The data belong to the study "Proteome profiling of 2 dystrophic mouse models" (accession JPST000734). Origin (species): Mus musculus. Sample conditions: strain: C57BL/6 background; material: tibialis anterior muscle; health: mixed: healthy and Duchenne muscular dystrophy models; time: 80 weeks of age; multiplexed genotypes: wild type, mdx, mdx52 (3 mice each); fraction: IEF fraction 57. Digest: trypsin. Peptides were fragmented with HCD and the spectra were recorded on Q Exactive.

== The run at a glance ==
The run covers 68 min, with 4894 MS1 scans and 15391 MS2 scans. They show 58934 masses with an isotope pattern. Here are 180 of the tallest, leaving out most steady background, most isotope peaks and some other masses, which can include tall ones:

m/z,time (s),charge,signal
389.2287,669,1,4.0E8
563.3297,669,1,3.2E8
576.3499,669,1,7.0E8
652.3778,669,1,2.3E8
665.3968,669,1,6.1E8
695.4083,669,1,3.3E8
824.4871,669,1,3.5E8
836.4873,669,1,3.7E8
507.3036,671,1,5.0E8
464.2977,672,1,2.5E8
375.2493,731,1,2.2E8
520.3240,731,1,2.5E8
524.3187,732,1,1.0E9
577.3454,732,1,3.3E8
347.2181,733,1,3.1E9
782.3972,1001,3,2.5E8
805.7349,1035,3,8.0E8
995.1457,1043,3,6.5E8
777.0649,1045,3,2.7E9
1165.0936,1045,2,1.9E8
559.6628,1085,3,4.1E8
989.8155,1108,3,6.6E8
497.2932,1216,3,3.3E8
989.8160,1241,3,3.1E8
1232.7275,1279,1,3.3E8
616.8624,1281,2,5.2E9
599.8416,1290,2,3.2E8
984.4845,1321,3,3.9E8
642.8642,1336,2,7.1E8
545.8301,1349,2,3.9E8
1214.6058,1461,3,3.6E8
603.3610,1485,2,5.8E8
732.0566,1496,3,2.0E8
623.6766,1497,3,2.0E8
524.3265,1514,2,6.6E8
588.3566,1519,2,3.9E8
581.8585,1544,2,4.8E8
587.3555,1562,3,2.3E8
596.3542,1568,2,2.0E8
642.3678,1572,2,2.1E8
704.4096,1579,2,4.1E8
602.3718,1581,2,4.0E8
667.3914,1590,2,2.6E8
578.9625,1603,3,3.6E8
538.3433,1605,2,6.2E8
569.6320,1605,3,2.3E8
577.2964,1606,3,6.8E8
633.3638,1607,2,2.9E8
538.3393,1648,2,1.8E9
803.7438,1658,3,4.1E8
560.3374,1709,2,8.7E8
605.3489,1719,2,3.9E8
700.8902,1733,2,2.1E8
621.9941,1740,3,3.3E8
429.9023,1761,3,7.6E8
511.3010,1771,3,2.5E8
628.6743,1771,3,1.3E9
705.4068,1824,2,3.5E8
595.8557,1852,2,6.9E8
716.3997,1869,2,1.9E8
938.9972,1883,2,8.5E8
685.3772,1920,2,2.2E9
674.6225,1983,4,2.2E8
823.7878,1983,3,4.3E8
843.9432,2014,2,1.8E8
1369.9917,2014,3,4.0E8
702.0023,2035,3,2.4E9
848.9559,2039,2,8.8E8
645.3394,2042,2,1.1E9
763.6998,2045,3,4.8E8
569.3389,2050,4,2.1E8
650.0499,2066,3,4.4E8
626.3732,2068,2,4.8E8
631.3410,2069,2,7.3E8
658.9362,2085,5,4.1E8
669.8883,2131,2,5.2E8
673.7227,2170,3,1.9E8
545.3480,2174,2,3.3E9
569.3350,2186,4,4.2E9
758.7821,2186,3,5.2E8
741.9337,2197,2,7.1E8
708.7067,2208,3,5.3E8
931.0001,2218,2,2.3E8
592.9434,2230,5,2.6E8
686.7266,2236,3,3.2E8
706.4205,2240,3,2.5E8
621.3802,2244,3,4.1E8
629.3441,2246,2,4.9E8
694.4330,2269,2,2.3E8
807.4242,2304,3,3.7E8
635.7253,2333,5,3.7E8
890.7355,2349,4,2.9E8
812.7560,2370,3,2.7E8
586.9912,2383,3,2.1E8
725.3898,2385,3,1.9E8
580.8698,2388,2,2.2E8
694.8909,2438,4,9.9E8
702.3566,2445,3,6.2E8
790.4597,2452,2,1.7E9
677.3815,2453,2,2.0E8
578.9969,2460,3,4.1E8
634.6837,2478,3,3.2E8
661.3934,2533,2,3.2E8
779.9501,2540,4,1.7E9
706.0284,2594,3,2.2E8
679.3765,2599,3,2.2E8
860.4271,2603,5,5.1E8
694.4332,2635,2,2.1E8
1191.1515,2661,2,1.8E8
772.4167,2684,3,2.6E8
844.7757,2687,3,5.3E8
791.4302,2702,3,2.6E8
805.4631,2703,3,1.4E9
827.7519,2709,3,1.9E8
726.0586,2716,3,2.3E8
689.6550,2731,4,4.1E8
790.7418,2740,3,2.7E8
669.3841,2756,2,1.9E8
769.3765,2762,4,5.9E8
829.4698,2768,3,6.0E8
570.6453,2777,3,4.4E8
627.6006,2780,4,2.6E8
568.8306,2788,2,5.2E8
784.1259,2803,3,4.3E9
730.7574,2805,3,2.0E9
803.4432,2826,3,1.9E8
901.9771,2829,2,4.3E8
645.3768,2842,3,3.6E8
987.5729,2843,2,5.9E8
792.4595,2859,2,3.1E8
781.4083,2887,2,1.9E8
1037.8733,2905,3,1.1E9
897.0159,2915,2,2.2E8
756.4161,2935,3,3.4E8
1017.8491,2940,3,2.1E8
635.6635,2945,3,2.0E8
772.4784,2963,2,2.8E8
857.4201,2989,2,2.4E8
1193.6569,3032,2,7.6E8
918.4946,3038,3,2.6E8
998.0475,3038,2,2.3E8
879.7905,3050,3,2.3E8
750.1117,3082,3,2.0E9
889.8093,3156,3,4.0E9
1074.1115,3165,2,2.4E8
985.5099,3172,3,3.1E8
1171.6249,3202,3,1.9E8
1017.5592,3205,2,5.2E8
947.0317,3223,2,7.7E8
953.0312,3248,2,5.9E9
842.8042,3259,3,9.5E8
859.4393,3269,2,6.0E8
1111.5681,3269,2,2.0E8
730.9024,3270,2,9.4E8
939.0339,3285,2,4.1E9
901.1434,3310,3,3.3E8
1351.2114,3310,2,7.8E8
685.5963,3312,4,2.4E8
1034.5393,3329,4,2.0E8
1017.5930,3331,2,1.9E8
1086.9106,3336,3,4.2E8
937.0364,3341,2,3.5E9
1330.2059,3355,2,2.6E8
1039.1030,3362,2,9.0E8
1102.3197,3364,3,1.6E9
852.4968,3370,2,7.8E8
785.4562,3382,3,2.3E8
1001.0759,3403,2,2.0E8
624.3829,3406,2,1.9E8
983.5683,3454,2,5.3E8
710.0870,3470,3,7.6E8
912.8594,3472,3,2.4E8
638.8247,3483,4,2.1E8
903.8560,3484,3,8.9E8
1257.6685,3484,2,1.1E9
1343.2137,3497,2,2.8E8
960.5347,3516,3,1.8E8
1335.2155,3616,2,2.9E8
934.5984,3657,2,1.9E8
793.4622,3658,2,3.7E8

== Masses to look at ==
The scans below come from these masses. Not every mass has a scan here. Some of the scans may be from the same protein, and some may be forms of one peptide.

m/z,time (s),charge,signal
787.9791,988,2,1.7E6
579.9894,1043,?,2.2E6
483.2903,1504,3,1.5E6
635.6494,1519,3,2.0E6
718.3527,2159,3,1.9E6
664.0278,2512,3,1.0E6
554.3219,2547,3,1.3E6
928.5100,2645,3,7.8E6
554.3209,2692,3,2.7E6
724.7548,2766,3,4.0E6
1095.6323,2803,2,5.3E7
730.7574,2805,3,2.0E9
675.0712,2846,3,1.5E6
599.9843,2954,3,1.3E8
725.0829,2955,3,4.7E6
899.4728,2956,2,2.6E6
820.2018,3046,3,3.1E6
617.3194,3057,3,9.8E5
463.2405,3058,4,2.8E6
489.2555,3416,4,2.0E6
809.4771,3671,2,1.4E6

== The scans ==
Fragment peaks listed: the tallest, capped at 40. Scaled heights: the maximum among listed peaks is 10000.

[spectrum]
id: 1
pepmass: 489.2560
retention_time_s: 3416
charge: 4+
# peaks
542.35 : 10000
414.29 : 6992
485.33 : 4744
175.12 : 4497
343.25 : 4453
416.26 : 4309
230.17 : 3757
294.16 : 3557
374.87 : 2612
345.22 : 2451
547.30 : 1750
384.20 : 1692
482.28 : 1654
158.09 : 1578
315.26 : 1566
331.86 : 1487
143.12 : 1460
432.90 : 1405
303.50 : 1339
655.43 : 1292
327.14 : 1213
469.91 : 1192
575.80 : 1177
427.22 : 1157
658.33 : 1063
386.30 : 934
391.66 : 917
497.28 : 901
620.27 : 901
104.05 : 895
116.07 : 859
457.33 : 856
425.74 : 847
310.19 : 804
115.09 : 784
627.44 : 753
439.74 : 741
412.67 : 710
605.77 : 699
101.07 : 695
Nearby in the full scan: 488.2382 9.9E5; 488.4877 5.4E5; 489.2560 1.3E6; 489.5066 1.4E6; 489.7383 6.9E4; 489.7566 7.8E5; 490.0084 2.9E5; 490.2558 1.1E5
Labelled peaks: imm. Q 101.07; imm. M 104.05; y1-NH3 158.09; y1 175.12; intact tag 230.17; a1 315.26; b1 343.25; y3 345.22; a2 386.30; y7-H2O++ 412.67; b2 414.29; y4 416.26; a3 457.33; b3 485.33; b4 542.35; y5 547.30; y11-H2O++ 605.77; a5 627.44; b5 655.43; y6-NH3 658.33
Best hit: (tmt)-LAAGLAGSLEEQMAGLR plus a calcium ion in place of two protons (+37.947 Da), site not determined (highly likely)
From: Alpha-actinin-3 (Actn3, O88990)

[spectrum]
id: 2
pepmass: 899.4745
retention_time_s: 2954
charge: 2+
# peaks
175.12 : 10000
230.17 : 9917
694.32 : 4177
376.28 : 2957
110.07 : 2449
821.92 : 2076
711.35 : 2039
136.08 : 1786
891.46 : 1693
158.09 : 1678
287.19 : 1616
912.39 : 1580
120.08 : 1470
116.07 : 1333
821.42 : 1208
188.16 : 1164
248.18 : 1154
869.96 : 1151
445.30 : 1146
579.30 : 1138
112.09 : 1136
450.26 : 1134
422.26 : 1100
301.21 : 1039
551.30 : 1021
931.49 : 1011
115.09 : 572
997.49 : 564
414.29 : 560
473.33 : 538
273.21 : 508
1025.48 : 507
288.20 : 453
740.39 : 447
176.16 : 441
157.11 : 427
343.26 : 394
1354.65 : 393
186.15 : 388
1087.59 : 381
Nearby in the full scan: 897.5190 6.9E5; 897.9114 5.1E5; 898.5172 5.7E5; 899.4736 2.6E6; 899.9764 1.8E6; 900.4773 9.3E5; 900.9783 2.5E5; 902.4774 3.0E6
Labelled peaks: imm. R-NH3 112.09; imm. Y 136.08; y1-H2O 157.11; y1-NH3 158.09; y1 175.12; intact tag 230.17; b1 287.19; a2 422.26; b2 450.26; a3 551.30; b3 579.30; b4 694.32; b5 912.39; a6 997.49; b6 1025.48; y8-NH3 1087.59; b9 1354.65
Best hit: (tmt)-GYEDW(diox)LLSEIRR (highly likely)
From: Alpha-actinin-3 (Actn3, O88990)

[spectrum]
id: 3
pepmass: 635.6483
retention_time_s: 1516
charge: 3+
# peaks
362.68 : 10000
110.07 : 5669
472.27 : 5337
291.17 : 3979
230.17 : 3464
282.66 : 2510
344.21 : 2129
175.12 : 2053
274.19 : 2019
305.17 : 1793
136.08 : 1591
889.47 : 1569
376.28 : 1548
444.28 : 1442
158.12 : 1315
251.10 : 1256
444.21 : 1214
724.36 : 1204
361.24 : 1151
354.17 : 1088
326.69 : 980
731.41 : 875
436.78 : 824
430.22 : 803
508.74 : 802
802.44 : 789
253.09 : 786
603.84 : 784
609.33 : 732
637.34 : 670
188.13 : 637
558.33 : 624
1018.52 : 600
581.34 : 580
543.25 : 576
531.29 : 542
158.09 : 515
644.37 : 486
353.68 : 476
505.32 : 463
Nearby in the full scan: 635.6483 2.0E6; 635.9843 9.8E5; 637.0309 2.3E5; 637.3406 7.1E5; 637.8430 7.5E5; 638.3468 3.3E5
Labelled peaks: imm. H 110.07; imm. Y 136.08; y1-NH3 158.09; y1 175.12; intact tag 230.17; int HD 253.09; y2 274.19; b3++ 305.17; b1 344.21; b4-H2O++ 353.68; b4-NH3++ 354.17; b4++ 362.68; b5++ 444.21; a2 444.28; b2 472.27; b6++ 508.74; y4 531.29; b7-H2O++ 543.25; a3 581.34; b3 609.33; y5 644.37; b4 724.36; y6 731.41; y7 802.44; y8 889.47; y9 1018.52
Best hit: (tmt)-NQHDYESASLQEVR (almost certain)
From: Alpha-actinin-3 (Actn3, O88990)

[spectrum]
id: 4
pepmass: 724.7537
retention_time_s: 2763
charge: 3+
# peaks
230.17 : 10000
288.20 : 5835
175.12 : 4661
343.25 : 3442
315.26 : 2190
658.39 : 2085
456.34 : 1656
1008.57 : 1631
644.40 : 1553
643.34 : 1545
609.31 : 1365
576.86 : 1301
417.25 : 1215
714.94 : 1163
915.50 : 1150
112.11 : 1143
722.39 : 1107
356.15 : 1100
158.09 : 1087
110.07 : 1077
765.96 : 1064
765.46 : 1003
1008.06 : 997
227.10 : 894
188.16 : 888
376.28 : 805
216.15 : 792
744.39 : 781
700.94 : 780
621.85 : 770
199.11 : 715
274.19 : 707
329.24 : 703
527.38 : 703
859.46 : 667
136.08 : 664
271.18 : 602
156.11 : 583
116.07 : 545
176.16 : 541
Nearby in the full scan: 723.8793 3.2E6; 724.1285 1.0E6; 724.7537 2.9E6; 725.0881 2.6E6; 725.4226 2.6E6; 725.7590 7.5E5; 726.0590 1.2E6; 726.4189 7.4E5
Labelled peaks: imm. Y 136.08; y1-NH3 158.09; y1 175.12; int TP 199.11; int PE 227.10; intact tag 230.17; y2-NH3 271.18; y2 288.20; a1 315.26; b1 343.25; int PEE 356.15; y3 417.25; b2 456.34; b3 527.38; b7++ 576.86; y5 643.34; b8++ 658.39; b9++ 714.94; y6 744.39; b10++ 765.46; b10++ M+1 765.96; y14++ 915.50
Best hit: (tmt)-ILAGD(-h2o)K(tmt)NYITPEELR (highly likely)
From: Alpha-actinin-3 (Actn3, O88990)

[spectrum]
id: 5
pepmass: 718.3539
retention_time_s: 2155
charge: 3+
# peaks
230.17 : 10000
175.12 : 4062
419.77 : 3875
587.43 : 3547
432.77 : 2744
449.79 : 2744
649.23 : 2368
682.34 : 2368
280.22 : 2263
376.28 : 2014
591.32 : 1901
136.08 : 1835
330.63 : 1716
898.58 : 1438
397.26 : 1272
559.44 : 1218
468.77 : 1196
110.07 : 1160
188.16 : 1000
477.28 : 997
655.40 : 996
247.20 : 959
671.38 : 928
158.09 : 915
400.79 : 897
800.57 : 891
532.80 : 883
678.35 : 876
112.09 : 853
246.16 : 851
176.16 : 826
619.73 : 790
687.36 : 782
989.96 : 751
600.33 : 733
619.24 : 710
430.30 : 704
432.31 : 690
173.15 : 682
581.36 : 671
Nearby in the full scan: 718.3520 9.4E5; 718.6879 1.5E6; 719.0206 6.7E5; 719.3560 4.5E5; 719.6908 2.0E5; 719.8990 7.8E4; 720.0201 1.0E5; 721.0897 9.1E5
Labelled peaks: imm. R-NH3 112.09; imm. Y 136.08; y1-NH3 158.09; y1 175.12; intact tag 230.17; y2 246.16; b4++ 449.79; a1 559.44; b1 587.43; y9-H2O++ 619.24; y9-NH3++ 619.73; y5 682.34; b4 898.58
Best hit: (tmt)-K(tmt)PVDQYEDC(cam)YLAR plus a calcium ion in place of two protons (+37.947 Da), site not determined (about even)
From: Serotransferrin (Tf, Q921I1), if the peptide is right

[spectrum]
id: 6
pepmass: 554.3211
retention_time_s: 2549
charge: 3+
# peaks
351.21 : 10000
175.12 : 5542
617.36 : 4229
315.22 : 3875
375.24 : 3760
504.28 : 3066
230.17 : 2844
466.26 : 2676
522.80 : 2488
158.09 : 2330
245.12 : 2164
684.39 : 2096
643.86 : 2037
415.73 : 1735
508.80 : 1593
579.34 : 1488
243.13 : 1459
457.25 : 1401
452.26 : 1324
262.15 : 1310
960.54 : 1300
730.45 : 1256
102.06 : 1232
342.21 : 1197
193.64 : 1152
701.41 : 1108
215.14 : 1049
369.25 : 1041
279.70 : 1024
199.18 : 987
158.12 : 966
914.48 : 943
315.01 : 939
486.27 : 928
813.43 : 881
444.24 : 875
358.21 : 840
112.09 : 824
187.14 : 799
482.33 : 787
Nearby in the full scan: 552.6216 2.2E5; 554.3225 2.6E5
Labelled peaks: imm. E 102.06; imm. R-NH3 112.09; y1-NH3 158.09; y1 175.12; int TL-CO 187.14; b1++ 193.64; int TL 215.14; intact tag 230.17; int LE 243.13; y2-NH3 245.12; y2 262.15; b4-H2O++ 342.21; b4++ 351.21; y3-NH3 358.21; y3 375.24; b5++ 415.73; b6-H2O++ 457.25; b6++ 466.26; b2-NH3 482.33; y4-H2O 486.27; y4 504.28; b7++ 522.80; b8++ 579.34; y5 617.36; b9++ 643.86; b4-NH3 684.39; b4 701.41; y6 730.45; b5-NH3 813.43; b6-NH3 914.48; y8 960.54
Best hit: (tmt)-RLSDETLLEISR (almost certain)
From: Hexokinase-2 (Hk2, O08528)

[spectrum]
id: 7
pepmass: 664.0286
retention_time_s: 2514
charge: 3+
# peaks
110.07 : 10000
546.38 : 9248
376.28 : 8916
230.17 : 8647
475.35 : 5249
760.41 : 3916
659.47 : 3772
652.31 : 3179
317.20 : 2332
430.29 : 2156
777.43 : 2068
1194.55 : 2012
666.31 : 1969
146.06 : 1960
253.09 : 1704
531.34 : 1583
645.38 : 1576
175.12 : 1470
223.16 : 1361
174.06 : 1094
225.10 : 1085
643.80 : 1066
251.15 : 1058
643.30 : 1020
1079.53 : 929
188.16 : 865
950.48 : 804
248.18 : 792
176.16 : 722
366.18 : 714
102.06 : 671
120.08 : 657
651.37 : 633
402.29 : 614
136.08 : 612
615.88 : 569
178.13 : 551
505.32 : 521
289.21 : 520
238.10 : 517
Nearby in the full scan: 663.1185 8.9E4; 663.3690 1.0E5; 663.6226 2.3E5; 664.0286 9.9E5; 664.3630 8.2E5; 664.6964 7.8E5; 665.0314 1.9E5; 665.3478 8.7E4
Labelled peaks: imm. E 102.06; imm. H 110.07; int HL-CO 223.16; int DH-CO 225.10; intact tag 230.17; int HL 251.15; int DH 253.09; a1 289.21; b1 317.20; int DHL 366.18; y1 376.28; a2 402.29; b2 430.29; y2 475.35; b3 531.34; y3 546.38; b4 645.38; y4 659.47; b9++ 666.31; b5 760.41; b6 950.48; b7 1079.53; b8 1194.55
Best hit: (tmt)-SLTNDW(kyn)EDHLAVK(tmt) (highly likely)
From: Heat shock protein HSP 90-beta (Hsp90ab1, P11499)

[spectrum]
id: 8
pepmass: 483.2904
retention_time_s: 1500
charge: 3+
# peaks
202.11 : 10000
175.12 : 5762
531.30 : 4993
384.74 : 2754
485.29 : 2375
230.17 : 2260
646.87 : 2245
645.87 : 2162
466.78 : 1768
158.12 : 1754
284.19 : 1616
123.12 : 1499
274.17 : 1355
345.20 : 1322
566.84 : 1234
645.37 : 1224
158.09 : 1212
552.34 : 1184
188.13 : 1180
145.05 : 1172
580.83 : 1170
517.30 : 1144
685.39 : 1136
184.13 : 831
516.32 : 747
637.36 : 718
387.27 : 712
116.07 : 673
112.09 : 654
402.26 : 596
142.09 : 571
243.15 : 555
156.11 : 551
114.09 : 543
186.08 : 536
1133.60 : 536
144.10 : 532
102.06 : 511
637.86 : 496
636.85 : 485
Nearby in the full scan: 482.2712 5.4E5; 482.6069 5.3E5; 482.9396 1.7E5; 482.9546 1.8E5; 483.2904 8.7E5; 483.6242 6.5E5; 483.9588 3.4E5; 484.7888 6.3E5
Labelled peaks: imm. E 102.06; imm. R-NH3 112.09; y1-NH3 158.09; y1 175.12; intact tag 230.17; b1 345.20; y3 387.27; b3++ 402.26; b4++ 466.78; y4 516.32; b5++ 531.30; y7++ 552.34; b6++ 580.83
Best hit: (tmt)-DTK(tmt)EEVLR (almost certain)
From: tRNA (guanine(6)-N(2))-methyltransferase THUMP3 (Thumpd3, P97770)

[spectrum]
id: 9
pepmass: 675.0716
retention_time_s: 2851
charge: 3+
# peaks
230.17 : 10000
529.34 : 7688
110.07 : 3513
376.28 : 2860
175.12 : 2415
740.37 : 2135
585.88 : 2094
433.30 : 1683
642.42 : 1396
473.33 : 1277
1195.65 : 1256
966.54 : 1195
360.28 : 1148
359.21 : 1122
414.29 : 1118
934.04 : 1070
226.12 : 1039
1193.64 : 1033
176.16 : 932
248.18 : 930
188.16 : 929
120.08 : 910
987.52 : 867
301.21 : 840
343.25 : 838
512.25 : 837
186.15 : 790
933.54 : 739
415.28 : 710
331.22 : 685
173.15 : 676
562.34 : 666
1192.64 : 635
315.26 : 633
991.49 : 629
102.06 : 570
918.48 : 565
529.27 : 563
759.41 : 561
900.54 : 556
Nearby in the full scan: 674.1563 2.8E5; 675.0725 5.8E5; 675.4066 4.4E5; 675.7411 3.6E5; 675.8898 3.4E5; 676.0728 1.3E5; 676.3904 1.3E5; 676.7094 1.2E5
Labelled peaks: imm. E 102.06; y1 175.12; intact tag 230.17; a1 331.22; b1 359.21; b3++ 415.28; y4-NH3 512.25; y4 529.27; b5++ 529.34; b6++ 585.88; b7++ 642.42; y6 740.37; y8 966.54
Best hit: (tmt)-ELK(tmt)IDIIPNPQER (almost certain)
From: Heat shock protein HSP 90-beta (Hsp90ab1, P11499)

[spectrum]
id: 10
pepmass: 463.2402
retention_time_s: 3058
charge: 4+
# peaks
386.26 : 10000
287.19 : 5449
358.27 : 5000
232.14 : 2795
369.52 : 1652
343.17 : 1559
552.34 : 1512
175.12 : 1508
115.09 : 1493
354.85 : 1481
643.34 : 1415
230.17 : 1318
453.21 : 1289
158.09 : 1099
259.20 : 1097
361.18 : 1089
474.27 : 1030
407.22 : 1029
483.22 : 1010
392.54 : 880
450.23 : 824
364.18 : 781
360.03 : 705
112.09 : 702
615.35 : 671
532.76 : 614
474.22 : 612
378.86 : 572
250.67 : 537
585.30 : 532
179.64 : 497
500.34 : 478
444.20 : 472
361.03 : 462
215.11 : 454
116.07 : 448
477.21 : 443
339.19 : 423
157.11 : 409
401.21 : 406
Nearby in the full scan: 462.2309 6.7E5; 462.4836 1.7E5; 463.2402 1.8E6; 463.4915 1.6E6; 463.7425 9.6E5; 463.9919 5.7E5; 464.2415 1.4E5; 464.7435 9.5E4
Labelled peaks: imm. R-NH3 112.09; y1-H2O 157.11; y1-NH3 158.09; y1 175.12; y2-NH3 215.11; intact tag 230.17; y2 232.14; a1 259.20; b1 287.19; y3-H2O 343.17; a2 358.27; y3 361.18; b2 386.26; y4 474.27; a4 615.35; b4 643.34
Best hit: (tmt)-GVPC(cam)VVPGTLEIEGR, carrying a calcium ion in place of two protons (+37.947 Da) at an undetermined site (highly likely)
From: Nebulin-related-anchoring protein (Nrap, Q80XB4)

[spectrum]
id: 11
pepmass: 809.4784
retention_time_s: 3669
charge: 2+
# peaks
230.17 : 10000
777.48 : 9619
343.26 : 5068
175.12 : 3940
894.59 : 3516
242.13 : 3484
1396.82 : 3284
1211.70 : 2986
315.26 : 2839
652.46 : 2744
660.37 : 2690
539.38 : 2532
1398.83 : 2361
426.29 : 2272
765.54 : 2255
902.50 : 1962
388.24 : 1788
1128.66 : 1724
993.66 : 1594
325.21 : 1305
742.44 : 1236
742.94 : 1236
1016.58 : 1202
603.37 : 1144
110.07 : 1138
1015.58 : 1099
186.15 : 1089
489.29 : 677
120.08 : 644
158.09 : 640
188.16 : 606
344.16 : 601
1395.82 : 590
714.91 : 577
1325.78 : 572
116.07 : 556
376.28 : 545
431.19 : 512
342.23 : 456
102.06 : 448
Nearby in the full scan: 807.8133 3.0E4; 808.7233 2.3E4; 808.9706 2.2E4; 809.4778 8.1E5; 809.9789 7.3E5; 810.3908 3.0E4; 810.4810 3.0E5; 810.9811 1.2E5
Labelled peaks: imm. E 102.06; y1-NH3 158.09; y1 175.12; intact tag 230.17; a1 315.26; b1 343.26; y3-NH3 344.16; b2-CH4SO 426.29; y4-NH3 431.19; b3-CH4SO 539.38; b3 603.37; b4-CH4SO 652.46; y6 660.37; b5-CH4SO 765.54; parent-CH4SO++ 777.48; b6-CH4SO 894.59; y8 902.50; b7-CH4SO 993.66; y9 1015.58; y9 M+1 1016.58; y10 1128.66; y11-CH4SO 1211.70
Best hit: (tmt)-LM(ox)LLLEVISGER (almost certain)
From: Alpha-actinin-3 (Actn3, O88990) (or a close relative)

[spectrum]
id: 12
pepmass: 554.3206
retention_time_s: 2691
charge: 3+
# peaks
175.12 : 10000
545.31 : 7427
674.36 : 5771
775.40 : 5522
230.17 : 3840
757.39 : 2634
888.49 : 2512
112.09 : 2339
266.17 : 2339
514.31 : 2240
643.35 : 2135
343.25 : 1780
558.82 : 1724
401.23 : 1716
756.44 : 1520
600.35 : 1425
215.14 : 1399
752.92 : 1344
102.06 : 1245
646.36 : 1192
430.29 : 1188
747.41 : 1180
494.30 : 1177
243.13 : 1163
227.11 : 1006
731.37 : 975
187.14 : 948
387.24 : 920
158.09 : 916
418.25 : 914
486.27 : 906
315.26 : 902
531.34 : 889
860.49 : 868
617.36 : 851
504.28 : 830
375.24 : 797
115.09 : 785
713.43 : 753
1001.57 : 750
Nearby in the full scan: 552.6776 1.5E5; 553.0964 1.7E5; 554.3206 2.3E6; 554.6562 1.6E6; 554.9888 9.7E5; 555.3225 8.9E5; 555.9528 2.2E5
Labelled peaks: imm. E 102.06; imm. R-NH3 112.09; y1-NH3 158.09; y1 175.12; int TL-CO 187.14; int TL 215.14; intact tag 230.17; int LE 243.13; y4++ 266.17; a1 315.26; b1 343.25; y6++ 387.24; y3-NH3 401.23; y3 418.25; b2 430.29; int EISR 486.27; y8++ 494.30; y4-NH3 514.31; y4 531.34; b3 545.31; y9++ 558.82; y5-NH3 643.35; a4 646.36; b4 674.36; a5 747.41; y6-NH3 756.44; b5-H2O 757.39; b5 775.40; a6 860.49; b6 888.49; b7 1001.57
Best hit: (tmt)-LSDETLLEISRR (almost certain)
From: Hexokinase-2 (Hk2, O08528)

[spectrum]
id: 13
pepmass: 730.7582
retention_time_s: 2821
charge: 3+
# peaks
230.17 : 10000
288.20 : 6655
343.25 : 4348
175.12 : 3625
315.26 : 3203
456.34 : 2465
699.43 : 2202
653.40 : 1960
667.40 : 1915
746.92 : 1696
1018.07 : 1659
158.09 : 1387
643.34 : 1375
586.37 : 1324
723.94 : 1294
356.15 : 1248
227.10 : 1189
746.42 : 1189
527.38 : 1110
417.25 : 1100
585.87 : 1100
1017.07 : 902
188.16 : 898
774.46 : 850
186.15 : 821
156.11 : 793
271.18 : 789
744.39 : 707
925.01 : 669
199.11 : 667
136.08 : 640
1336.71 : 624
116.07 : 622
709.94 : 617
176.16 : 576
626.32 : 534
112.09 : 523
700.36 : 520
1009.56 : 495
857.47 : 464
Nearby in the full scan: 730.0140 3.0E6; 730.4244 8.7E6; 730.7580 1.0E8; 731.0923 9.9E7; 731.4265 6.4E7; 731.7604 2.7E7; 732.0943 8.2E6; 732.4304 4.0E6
Compared with scan 4, the neutral mass is about 18.01 Da heavier. Recurring here: that scan's b1, b2, b3, y1, y2, y3, y5 and y6. Shifted by that mass, divided by the ion's charge: scan 4's b7++ to 585.87, b8++ to 667.40, b9++ to 723.94, b10++ to 774.46.
Labelled peaks: imm. R-NH3 112.09; imm. Y 136.08; y1-NH3 158.09; y1 175.12; int TP 199.11; int PE 227.10; intact tag 230.17; y2-NH3 271.18; y2 288.20; a1 315.26; b1 343.25; int PEE 356.15; y3 417.25; b2 456.34; b3 527.38; b7++ 585.87; b7++ M+1 586.37; y5-NH3 626.32; y5 643.34; b8++ 667.40; b5 699.43; b9++ 723.94; y6 744.39; y10++ 746.42; y10++ M+1 746.92; b10++ 774.46; y7 857.47
Best hit: (tmt)-ILAGDK(tmt)NYITPEELR (almost certain)
From: Alpha-actinin-3 (Actn3, O88990)

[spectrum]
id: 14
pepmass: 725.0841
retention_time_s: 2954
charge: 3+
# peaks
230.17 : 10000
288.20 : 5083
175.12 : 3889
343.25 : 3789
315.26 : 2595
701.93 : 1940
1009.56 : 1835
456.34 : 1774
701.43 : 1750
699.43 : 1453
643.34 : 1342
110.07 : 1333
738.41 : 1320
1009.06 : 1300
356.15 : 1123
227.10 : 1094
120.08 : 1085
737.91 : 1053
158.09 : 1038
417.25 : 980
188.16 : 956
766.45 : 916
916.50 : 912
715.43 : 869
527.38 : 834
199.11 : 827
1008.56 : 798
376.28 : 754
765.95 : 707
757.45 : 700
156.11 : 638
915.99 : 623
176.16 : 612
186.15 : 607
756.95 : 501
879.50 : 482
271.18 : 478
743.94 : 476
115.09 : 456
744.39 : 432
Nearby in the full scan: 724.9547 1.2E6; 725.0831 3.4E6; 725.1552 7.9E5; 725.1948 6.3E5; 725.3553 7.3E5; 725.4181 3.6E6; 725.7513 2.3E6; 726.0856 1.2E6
Compared with scan 13, the neutral mass is about 17.02 Da lighter. The peaks in common include scan 13's b2, b3, b5, y1, y2, y3, y5 and y6. Shifted by that mass, divided by the ion's charge: scan 13's b9++ to 715.43, b10++ to 765.95, y10++ to 737.91.
Labelled peaks: y1-NH3 158.09; y1 175.12; int TP 199.11; int PE 227.10; intact tag 230.17; y2-NH3 271.18; y2 288.20; a1 315.26; b1 343.25; int PEE 356.15; y3 417.25; b2 456.34; b3 527.38; y5 643.34; b5 699.43; b9++ 715.43; y10++ 737.91; y10++ M+1 738.41; y6 744.39; b10-H2O++ 756.95; b10-H2O++ M+1 757.45; b10++ 765.95; b10++ M+1 766.45; y14++ 915.99; y14++ M+1 916.50
Best hit: (tmt)-ILAGDK(tmt)N(-nh3)YITPEELR (more likely than not)
From: Alpha-actinin-3 (Actn3, O88990), if the peptide is right

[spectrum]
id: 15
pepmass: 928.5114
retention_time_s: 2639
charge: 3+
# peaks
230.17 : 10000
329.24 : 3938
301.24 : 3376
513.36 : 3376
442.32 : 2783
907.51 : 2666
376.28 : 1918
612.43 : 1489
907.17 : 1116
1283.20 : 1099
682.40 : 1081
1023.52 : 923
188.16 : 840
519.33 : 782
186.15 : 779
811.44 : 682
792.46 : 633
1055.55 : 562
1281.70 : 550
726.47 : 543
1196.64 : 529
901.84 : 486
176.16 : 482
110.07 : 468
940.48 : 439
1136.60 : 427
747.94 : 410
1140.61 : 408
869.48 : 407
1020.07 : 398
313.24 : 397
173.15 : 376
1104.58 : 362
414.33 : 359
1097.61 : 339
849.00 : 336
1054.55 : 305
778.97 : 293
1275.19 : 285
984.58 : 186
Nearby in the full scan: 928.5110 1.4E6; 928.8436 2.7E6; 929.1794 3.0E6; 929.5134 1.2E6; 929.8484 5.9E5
Labelled peaks: intact tag 230.17; a1 301.24; b1 329.24; y1 376.28; a2 414.33; b2 442.32; b3 513.36; y2 519.33; b4 612.43; y3 682.40; b5 726.47; b10++ 792.46; y4 811.44; b11++ 849.00; parent-CH4SO+++ 907.17; parent-CH4SO+++ M+1 907.51; y5 940.48; y6-CH4SO 1023.52; b8 1097.61; y7-CH4SO 1136.60
Best hit: (tmt)-VLAVNQENEK(tmt)LM(ox)EEYE(me)K(tmt) (highly likely)
From: Alpha-actinin-3 (Actn3, O88990)

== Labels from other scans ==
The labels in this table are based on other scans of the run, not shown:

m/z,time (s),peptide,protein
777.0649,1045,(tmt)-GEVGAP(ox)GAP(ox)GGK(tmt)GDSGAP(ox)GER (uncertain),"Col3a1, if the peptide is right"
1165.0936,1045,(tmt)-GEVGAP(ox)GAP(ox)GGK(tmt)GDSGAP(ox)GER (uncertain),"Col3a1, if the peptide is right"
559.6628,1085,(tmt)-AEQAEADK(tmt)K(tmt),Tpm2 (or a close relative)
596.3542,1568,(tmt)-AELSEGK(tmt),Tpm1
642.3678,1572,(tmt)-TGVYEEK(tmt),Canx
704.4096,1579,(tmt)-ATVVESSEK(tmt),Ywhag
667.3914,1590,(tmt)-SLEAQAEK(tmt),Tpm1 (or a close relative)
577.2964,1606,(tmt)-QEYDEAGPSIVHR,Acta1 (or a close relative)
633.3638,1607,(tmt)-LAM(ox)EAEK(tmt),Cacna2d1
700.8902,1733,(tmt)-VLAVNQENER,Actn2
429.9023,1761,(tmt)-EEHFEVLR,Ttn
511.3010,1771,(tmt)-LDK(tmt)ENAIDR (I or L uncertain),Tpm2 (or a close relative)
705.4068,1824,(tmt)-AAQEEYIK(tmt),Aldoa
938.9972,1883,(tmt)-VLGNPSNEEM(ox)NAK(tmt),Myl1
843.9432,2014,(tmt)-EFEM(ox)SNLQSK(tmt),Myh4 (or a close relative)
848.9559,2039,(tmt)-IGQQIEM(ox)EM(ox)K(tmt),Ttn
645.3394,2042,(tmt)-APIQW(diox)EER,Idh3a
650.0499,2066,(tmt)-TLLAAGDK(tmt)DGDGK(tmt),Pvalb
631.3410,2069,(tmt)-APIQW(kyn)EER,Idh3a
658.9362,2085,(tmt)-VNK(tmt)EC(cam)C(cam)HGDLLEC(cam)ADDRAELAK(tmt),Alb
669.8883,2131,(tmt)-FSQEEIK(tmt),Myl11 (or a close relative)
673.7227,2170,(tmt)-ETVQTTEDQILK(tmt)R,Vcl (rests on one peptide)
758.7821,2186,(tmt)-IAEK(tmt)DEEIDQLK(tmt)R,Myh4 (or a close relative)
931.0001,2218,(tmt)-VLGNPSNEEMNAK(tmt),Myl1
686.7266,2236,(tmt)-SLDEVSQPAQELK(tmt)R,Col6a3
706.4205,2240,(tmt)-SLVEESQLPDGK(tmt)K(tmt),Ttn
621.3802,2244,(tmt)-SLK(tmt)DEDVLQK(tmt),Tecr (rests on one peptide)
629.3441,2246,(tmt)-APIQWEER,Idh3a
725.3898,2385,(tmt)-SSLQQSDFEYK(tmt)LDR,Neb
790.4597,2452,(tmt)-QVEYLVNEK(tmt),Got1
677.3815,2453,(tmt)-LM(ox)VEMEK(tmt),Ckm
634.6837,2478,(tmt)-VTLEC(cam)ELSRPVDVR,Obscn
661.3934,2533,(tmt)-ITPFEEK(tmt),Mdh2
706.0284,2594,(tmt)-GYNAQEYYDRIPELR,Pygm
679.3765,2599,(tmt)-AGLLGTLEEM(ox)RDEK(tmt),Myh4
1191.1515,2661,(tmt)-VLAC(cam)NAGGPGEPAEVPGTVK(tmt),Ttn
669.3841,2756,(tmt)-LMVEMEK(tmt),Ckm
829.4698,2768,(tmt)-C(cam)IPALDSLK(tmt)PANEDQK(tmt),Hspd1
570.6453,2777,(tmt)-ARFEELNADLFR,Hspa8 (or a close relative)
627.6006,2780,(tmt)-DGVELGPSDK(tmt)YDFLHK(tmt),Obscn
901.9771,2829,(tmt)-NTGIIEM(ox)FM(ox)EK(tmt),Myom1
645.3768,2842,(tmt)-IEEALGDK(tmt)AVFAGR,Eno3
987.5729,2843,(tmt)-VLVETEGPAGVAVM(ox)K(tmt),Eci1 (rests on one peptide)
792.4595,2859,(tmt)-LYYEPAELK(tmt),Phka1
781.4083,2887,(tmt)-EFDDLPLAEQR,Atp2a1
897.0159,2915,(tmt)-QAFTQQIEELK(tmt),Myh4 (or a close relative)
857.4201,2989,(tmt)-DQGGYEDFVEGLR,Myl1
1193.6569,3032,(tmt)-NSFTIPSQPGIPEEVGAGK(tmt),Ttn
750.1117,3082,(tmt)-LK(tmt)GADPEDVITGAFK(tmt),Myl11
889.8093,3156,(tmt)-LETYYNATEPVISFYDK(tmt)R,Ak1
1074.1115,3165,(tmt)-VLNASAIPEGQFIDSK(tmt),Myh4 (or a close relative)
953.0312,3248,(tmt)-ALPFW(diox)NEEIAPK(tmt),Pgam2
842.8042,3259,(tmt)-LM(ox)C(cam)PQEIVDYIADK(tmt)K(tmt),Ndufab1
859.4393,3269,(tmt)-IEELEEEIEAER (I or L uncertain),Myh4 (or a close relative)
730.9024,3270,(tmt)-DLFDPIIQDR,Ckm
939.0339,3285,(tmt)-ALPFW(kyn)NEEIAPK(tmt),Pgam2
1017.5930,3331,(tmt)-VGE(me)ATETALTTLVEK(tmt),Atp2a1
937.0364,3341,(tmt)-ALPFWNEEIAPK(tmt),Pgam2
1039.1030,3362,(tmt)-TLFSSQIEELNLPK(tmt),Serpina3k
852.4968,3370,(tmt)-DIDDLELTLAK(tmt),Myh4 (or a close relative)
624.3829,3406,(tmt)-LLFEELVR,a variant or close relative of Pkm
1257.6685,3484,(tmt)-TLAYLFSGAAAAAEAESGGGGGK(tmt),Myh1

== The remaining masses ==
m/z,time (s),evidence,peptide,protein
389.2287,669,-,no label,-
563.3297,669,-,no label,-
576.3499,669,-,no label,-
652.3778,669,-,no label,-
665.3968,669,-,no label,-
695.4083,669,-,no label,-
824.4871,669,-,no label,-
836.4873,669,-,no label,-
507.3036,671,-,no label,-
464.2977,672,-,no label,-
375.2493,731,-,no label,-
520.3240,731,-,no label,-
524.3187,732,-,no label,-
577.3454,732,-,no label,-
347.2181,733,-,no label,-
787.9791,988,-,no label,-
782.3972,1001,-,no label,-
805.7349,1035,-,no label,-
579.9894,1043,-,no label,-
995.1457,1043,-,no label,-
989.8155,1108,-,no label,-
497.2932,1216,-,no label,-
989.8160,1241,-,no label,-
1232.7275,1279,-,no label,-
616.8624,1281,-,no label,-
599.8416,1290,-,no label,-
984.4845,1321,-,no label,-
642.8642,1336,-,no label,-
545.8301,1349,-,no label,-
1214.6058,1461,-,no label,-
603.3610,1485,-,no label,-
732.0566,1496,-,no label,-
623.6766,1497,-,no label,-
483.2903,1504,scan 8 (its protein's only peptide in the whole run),(tmt)-DTK(tmt)EEVLR,Thumpd3 (rests on one peptide)
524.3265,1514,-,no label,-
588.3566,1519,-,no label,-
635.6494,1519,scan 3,(tmt)-NQHDYESASLQEVR,Actn3
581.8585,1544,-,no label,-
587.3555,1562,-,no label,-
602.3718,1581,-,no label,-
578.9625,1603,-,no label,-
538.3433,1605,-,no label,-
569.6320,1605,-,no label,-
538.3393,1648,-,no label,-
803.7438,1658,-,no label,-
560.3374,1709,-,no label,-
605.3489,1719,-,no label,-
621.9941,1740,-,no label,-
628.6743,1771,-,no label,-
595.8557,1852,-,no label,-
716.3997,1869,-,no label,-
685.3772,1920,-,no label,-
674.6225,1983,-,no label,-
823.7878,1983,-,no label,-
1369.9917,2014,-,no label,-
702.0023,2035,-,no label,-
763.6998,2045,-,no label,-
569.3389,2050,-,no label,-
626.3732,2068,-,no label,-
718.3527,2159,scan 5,"(tmt)-K(tmt)PVDQYEDC(cam)YLAR, carrying a calcium ion in place of two protons (+37.947 Da) at an undetermined site (only a guess)","Tf, if the peptide is right"
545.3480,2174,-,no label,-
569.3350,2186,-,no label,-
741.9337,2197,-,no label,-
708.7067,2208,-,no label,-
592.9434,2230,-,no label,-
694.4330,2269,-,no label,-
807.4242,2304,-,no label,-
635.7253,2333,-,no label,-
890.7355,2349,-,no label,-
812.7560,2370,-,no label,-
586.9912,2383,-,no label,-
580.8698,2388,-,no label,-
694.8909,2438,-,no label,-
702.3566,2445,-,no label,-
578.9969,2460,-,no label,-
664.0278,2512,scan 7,(tmt)-SLTNDW(kyn)EDHLAVK(tmt),Hsp90ab1
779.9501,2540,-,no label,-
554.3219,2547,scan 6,(tmt)-RLSDETLLEISR,Hk2
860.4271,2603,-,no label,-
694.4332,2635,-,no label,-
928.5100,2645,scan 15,(tmt)-VLAVNQENEK(tmt)LM(ox)EEYE(me)K(tmt),Actn3
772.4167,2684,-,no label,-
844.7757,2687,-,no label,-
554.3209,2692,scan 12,(tmt)-LSDETLLEISRR,Hk2
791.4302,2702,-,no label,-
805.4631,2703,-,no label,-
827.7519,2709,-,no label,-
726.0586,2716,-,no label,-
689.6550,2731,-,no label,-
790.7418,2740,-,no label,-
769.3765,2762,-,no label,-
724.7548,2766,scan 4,(tmt)-ILAGD(-h2o)K(tmt)NYITPEELR,Actn3
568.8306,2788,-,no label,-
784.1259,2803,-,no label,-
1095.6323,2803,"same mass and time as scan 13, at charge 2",(tmt)-ILAGDK(tmt)NYITPEELR,Actn3
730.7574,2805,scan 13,(tmt)-ILAGDK(tmt)NYITPEELR,Actn3
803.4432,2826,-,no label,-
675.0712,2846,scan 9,(tmt)-ELK(tmt)IDIIPNPQER,Hsp90ab1
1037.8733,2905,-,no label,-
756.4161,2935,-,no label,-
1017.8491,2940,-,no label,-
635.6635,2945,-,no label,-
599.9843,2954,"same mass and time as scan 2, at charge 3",(tmt)-GYEDW(diox)LLSEIRR,Actn3
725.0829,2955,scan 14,(tmt)-ILAGDK(tmt)N(-nh3)YITPEELR (uncertain),"Actn3, if the peptide is right"
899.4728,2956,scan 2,(tmt)-GYEDW(diox)LLSEIRR,Actn3
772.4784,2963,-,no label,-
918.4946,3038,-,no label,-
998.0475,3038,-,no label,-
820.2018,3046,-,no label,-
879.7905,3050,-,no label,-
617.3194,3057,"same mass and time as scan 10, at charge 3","(tmt)-GVPC(cam)VVPGTLEIEGR, carrying a calcium ion in place of two protons (+37.947 Da) at an undetermined site",Nrap
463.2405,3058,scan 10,(tmt)-GVPC(cam)VVPGTLEIEGR + a calcium ion in place of two protons (+37.947 Da) (site open),Nrap
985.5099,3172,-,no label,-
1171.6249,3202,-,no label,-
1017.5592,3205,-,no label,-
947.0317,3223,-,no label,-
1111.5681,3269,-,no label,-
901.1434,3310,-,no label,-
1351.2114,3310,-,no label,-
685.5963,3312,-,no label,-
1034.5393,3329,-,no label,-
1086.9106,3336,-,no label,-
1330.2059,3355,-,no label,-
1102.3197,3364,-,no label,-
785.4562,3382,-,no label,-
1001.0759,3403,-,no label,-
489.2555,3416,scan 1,(tmt)-LAAGLAGSLEEQMAGLR with a calcium ion in place of two protons (+37.947 Da); the site is not settled,Actn3
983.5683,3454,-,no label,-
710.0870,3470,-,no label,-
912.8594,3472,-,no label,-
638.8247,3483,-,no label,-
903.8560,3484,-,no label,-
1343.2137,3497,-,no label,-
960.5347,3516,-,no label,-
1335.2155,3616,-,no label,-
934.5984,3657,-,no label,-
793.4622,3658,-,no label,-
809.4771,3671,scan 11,(tmt)-LM(ox)LLLEVISGER,Actn3 (or a close relative)

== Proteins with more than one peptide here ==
- Scans 1, 2, 3, 4, 11, 13 and 15: 6 peptides of Alpha-actinin-3 (Actn3, O88990). These scans cover residues 78-89, 278-294, 390-401, 431-444, 669-685 and 843-857 of its 900 residues. 1 of the peptides could also come from a close relative. Scan 14 may belong here too.
- Scans 6 and 12: 2 peptides of Hexokinase-2 (Hk2, O08528). These scans cover residues 30-42 of its 917 residues.
- Scans 7 and 9: 2 peptides of Heat shock protein HSP 90-beta (Hsp90ab1, P11499). These scans cover residues 70-82 and 307-319 of its 724 residues.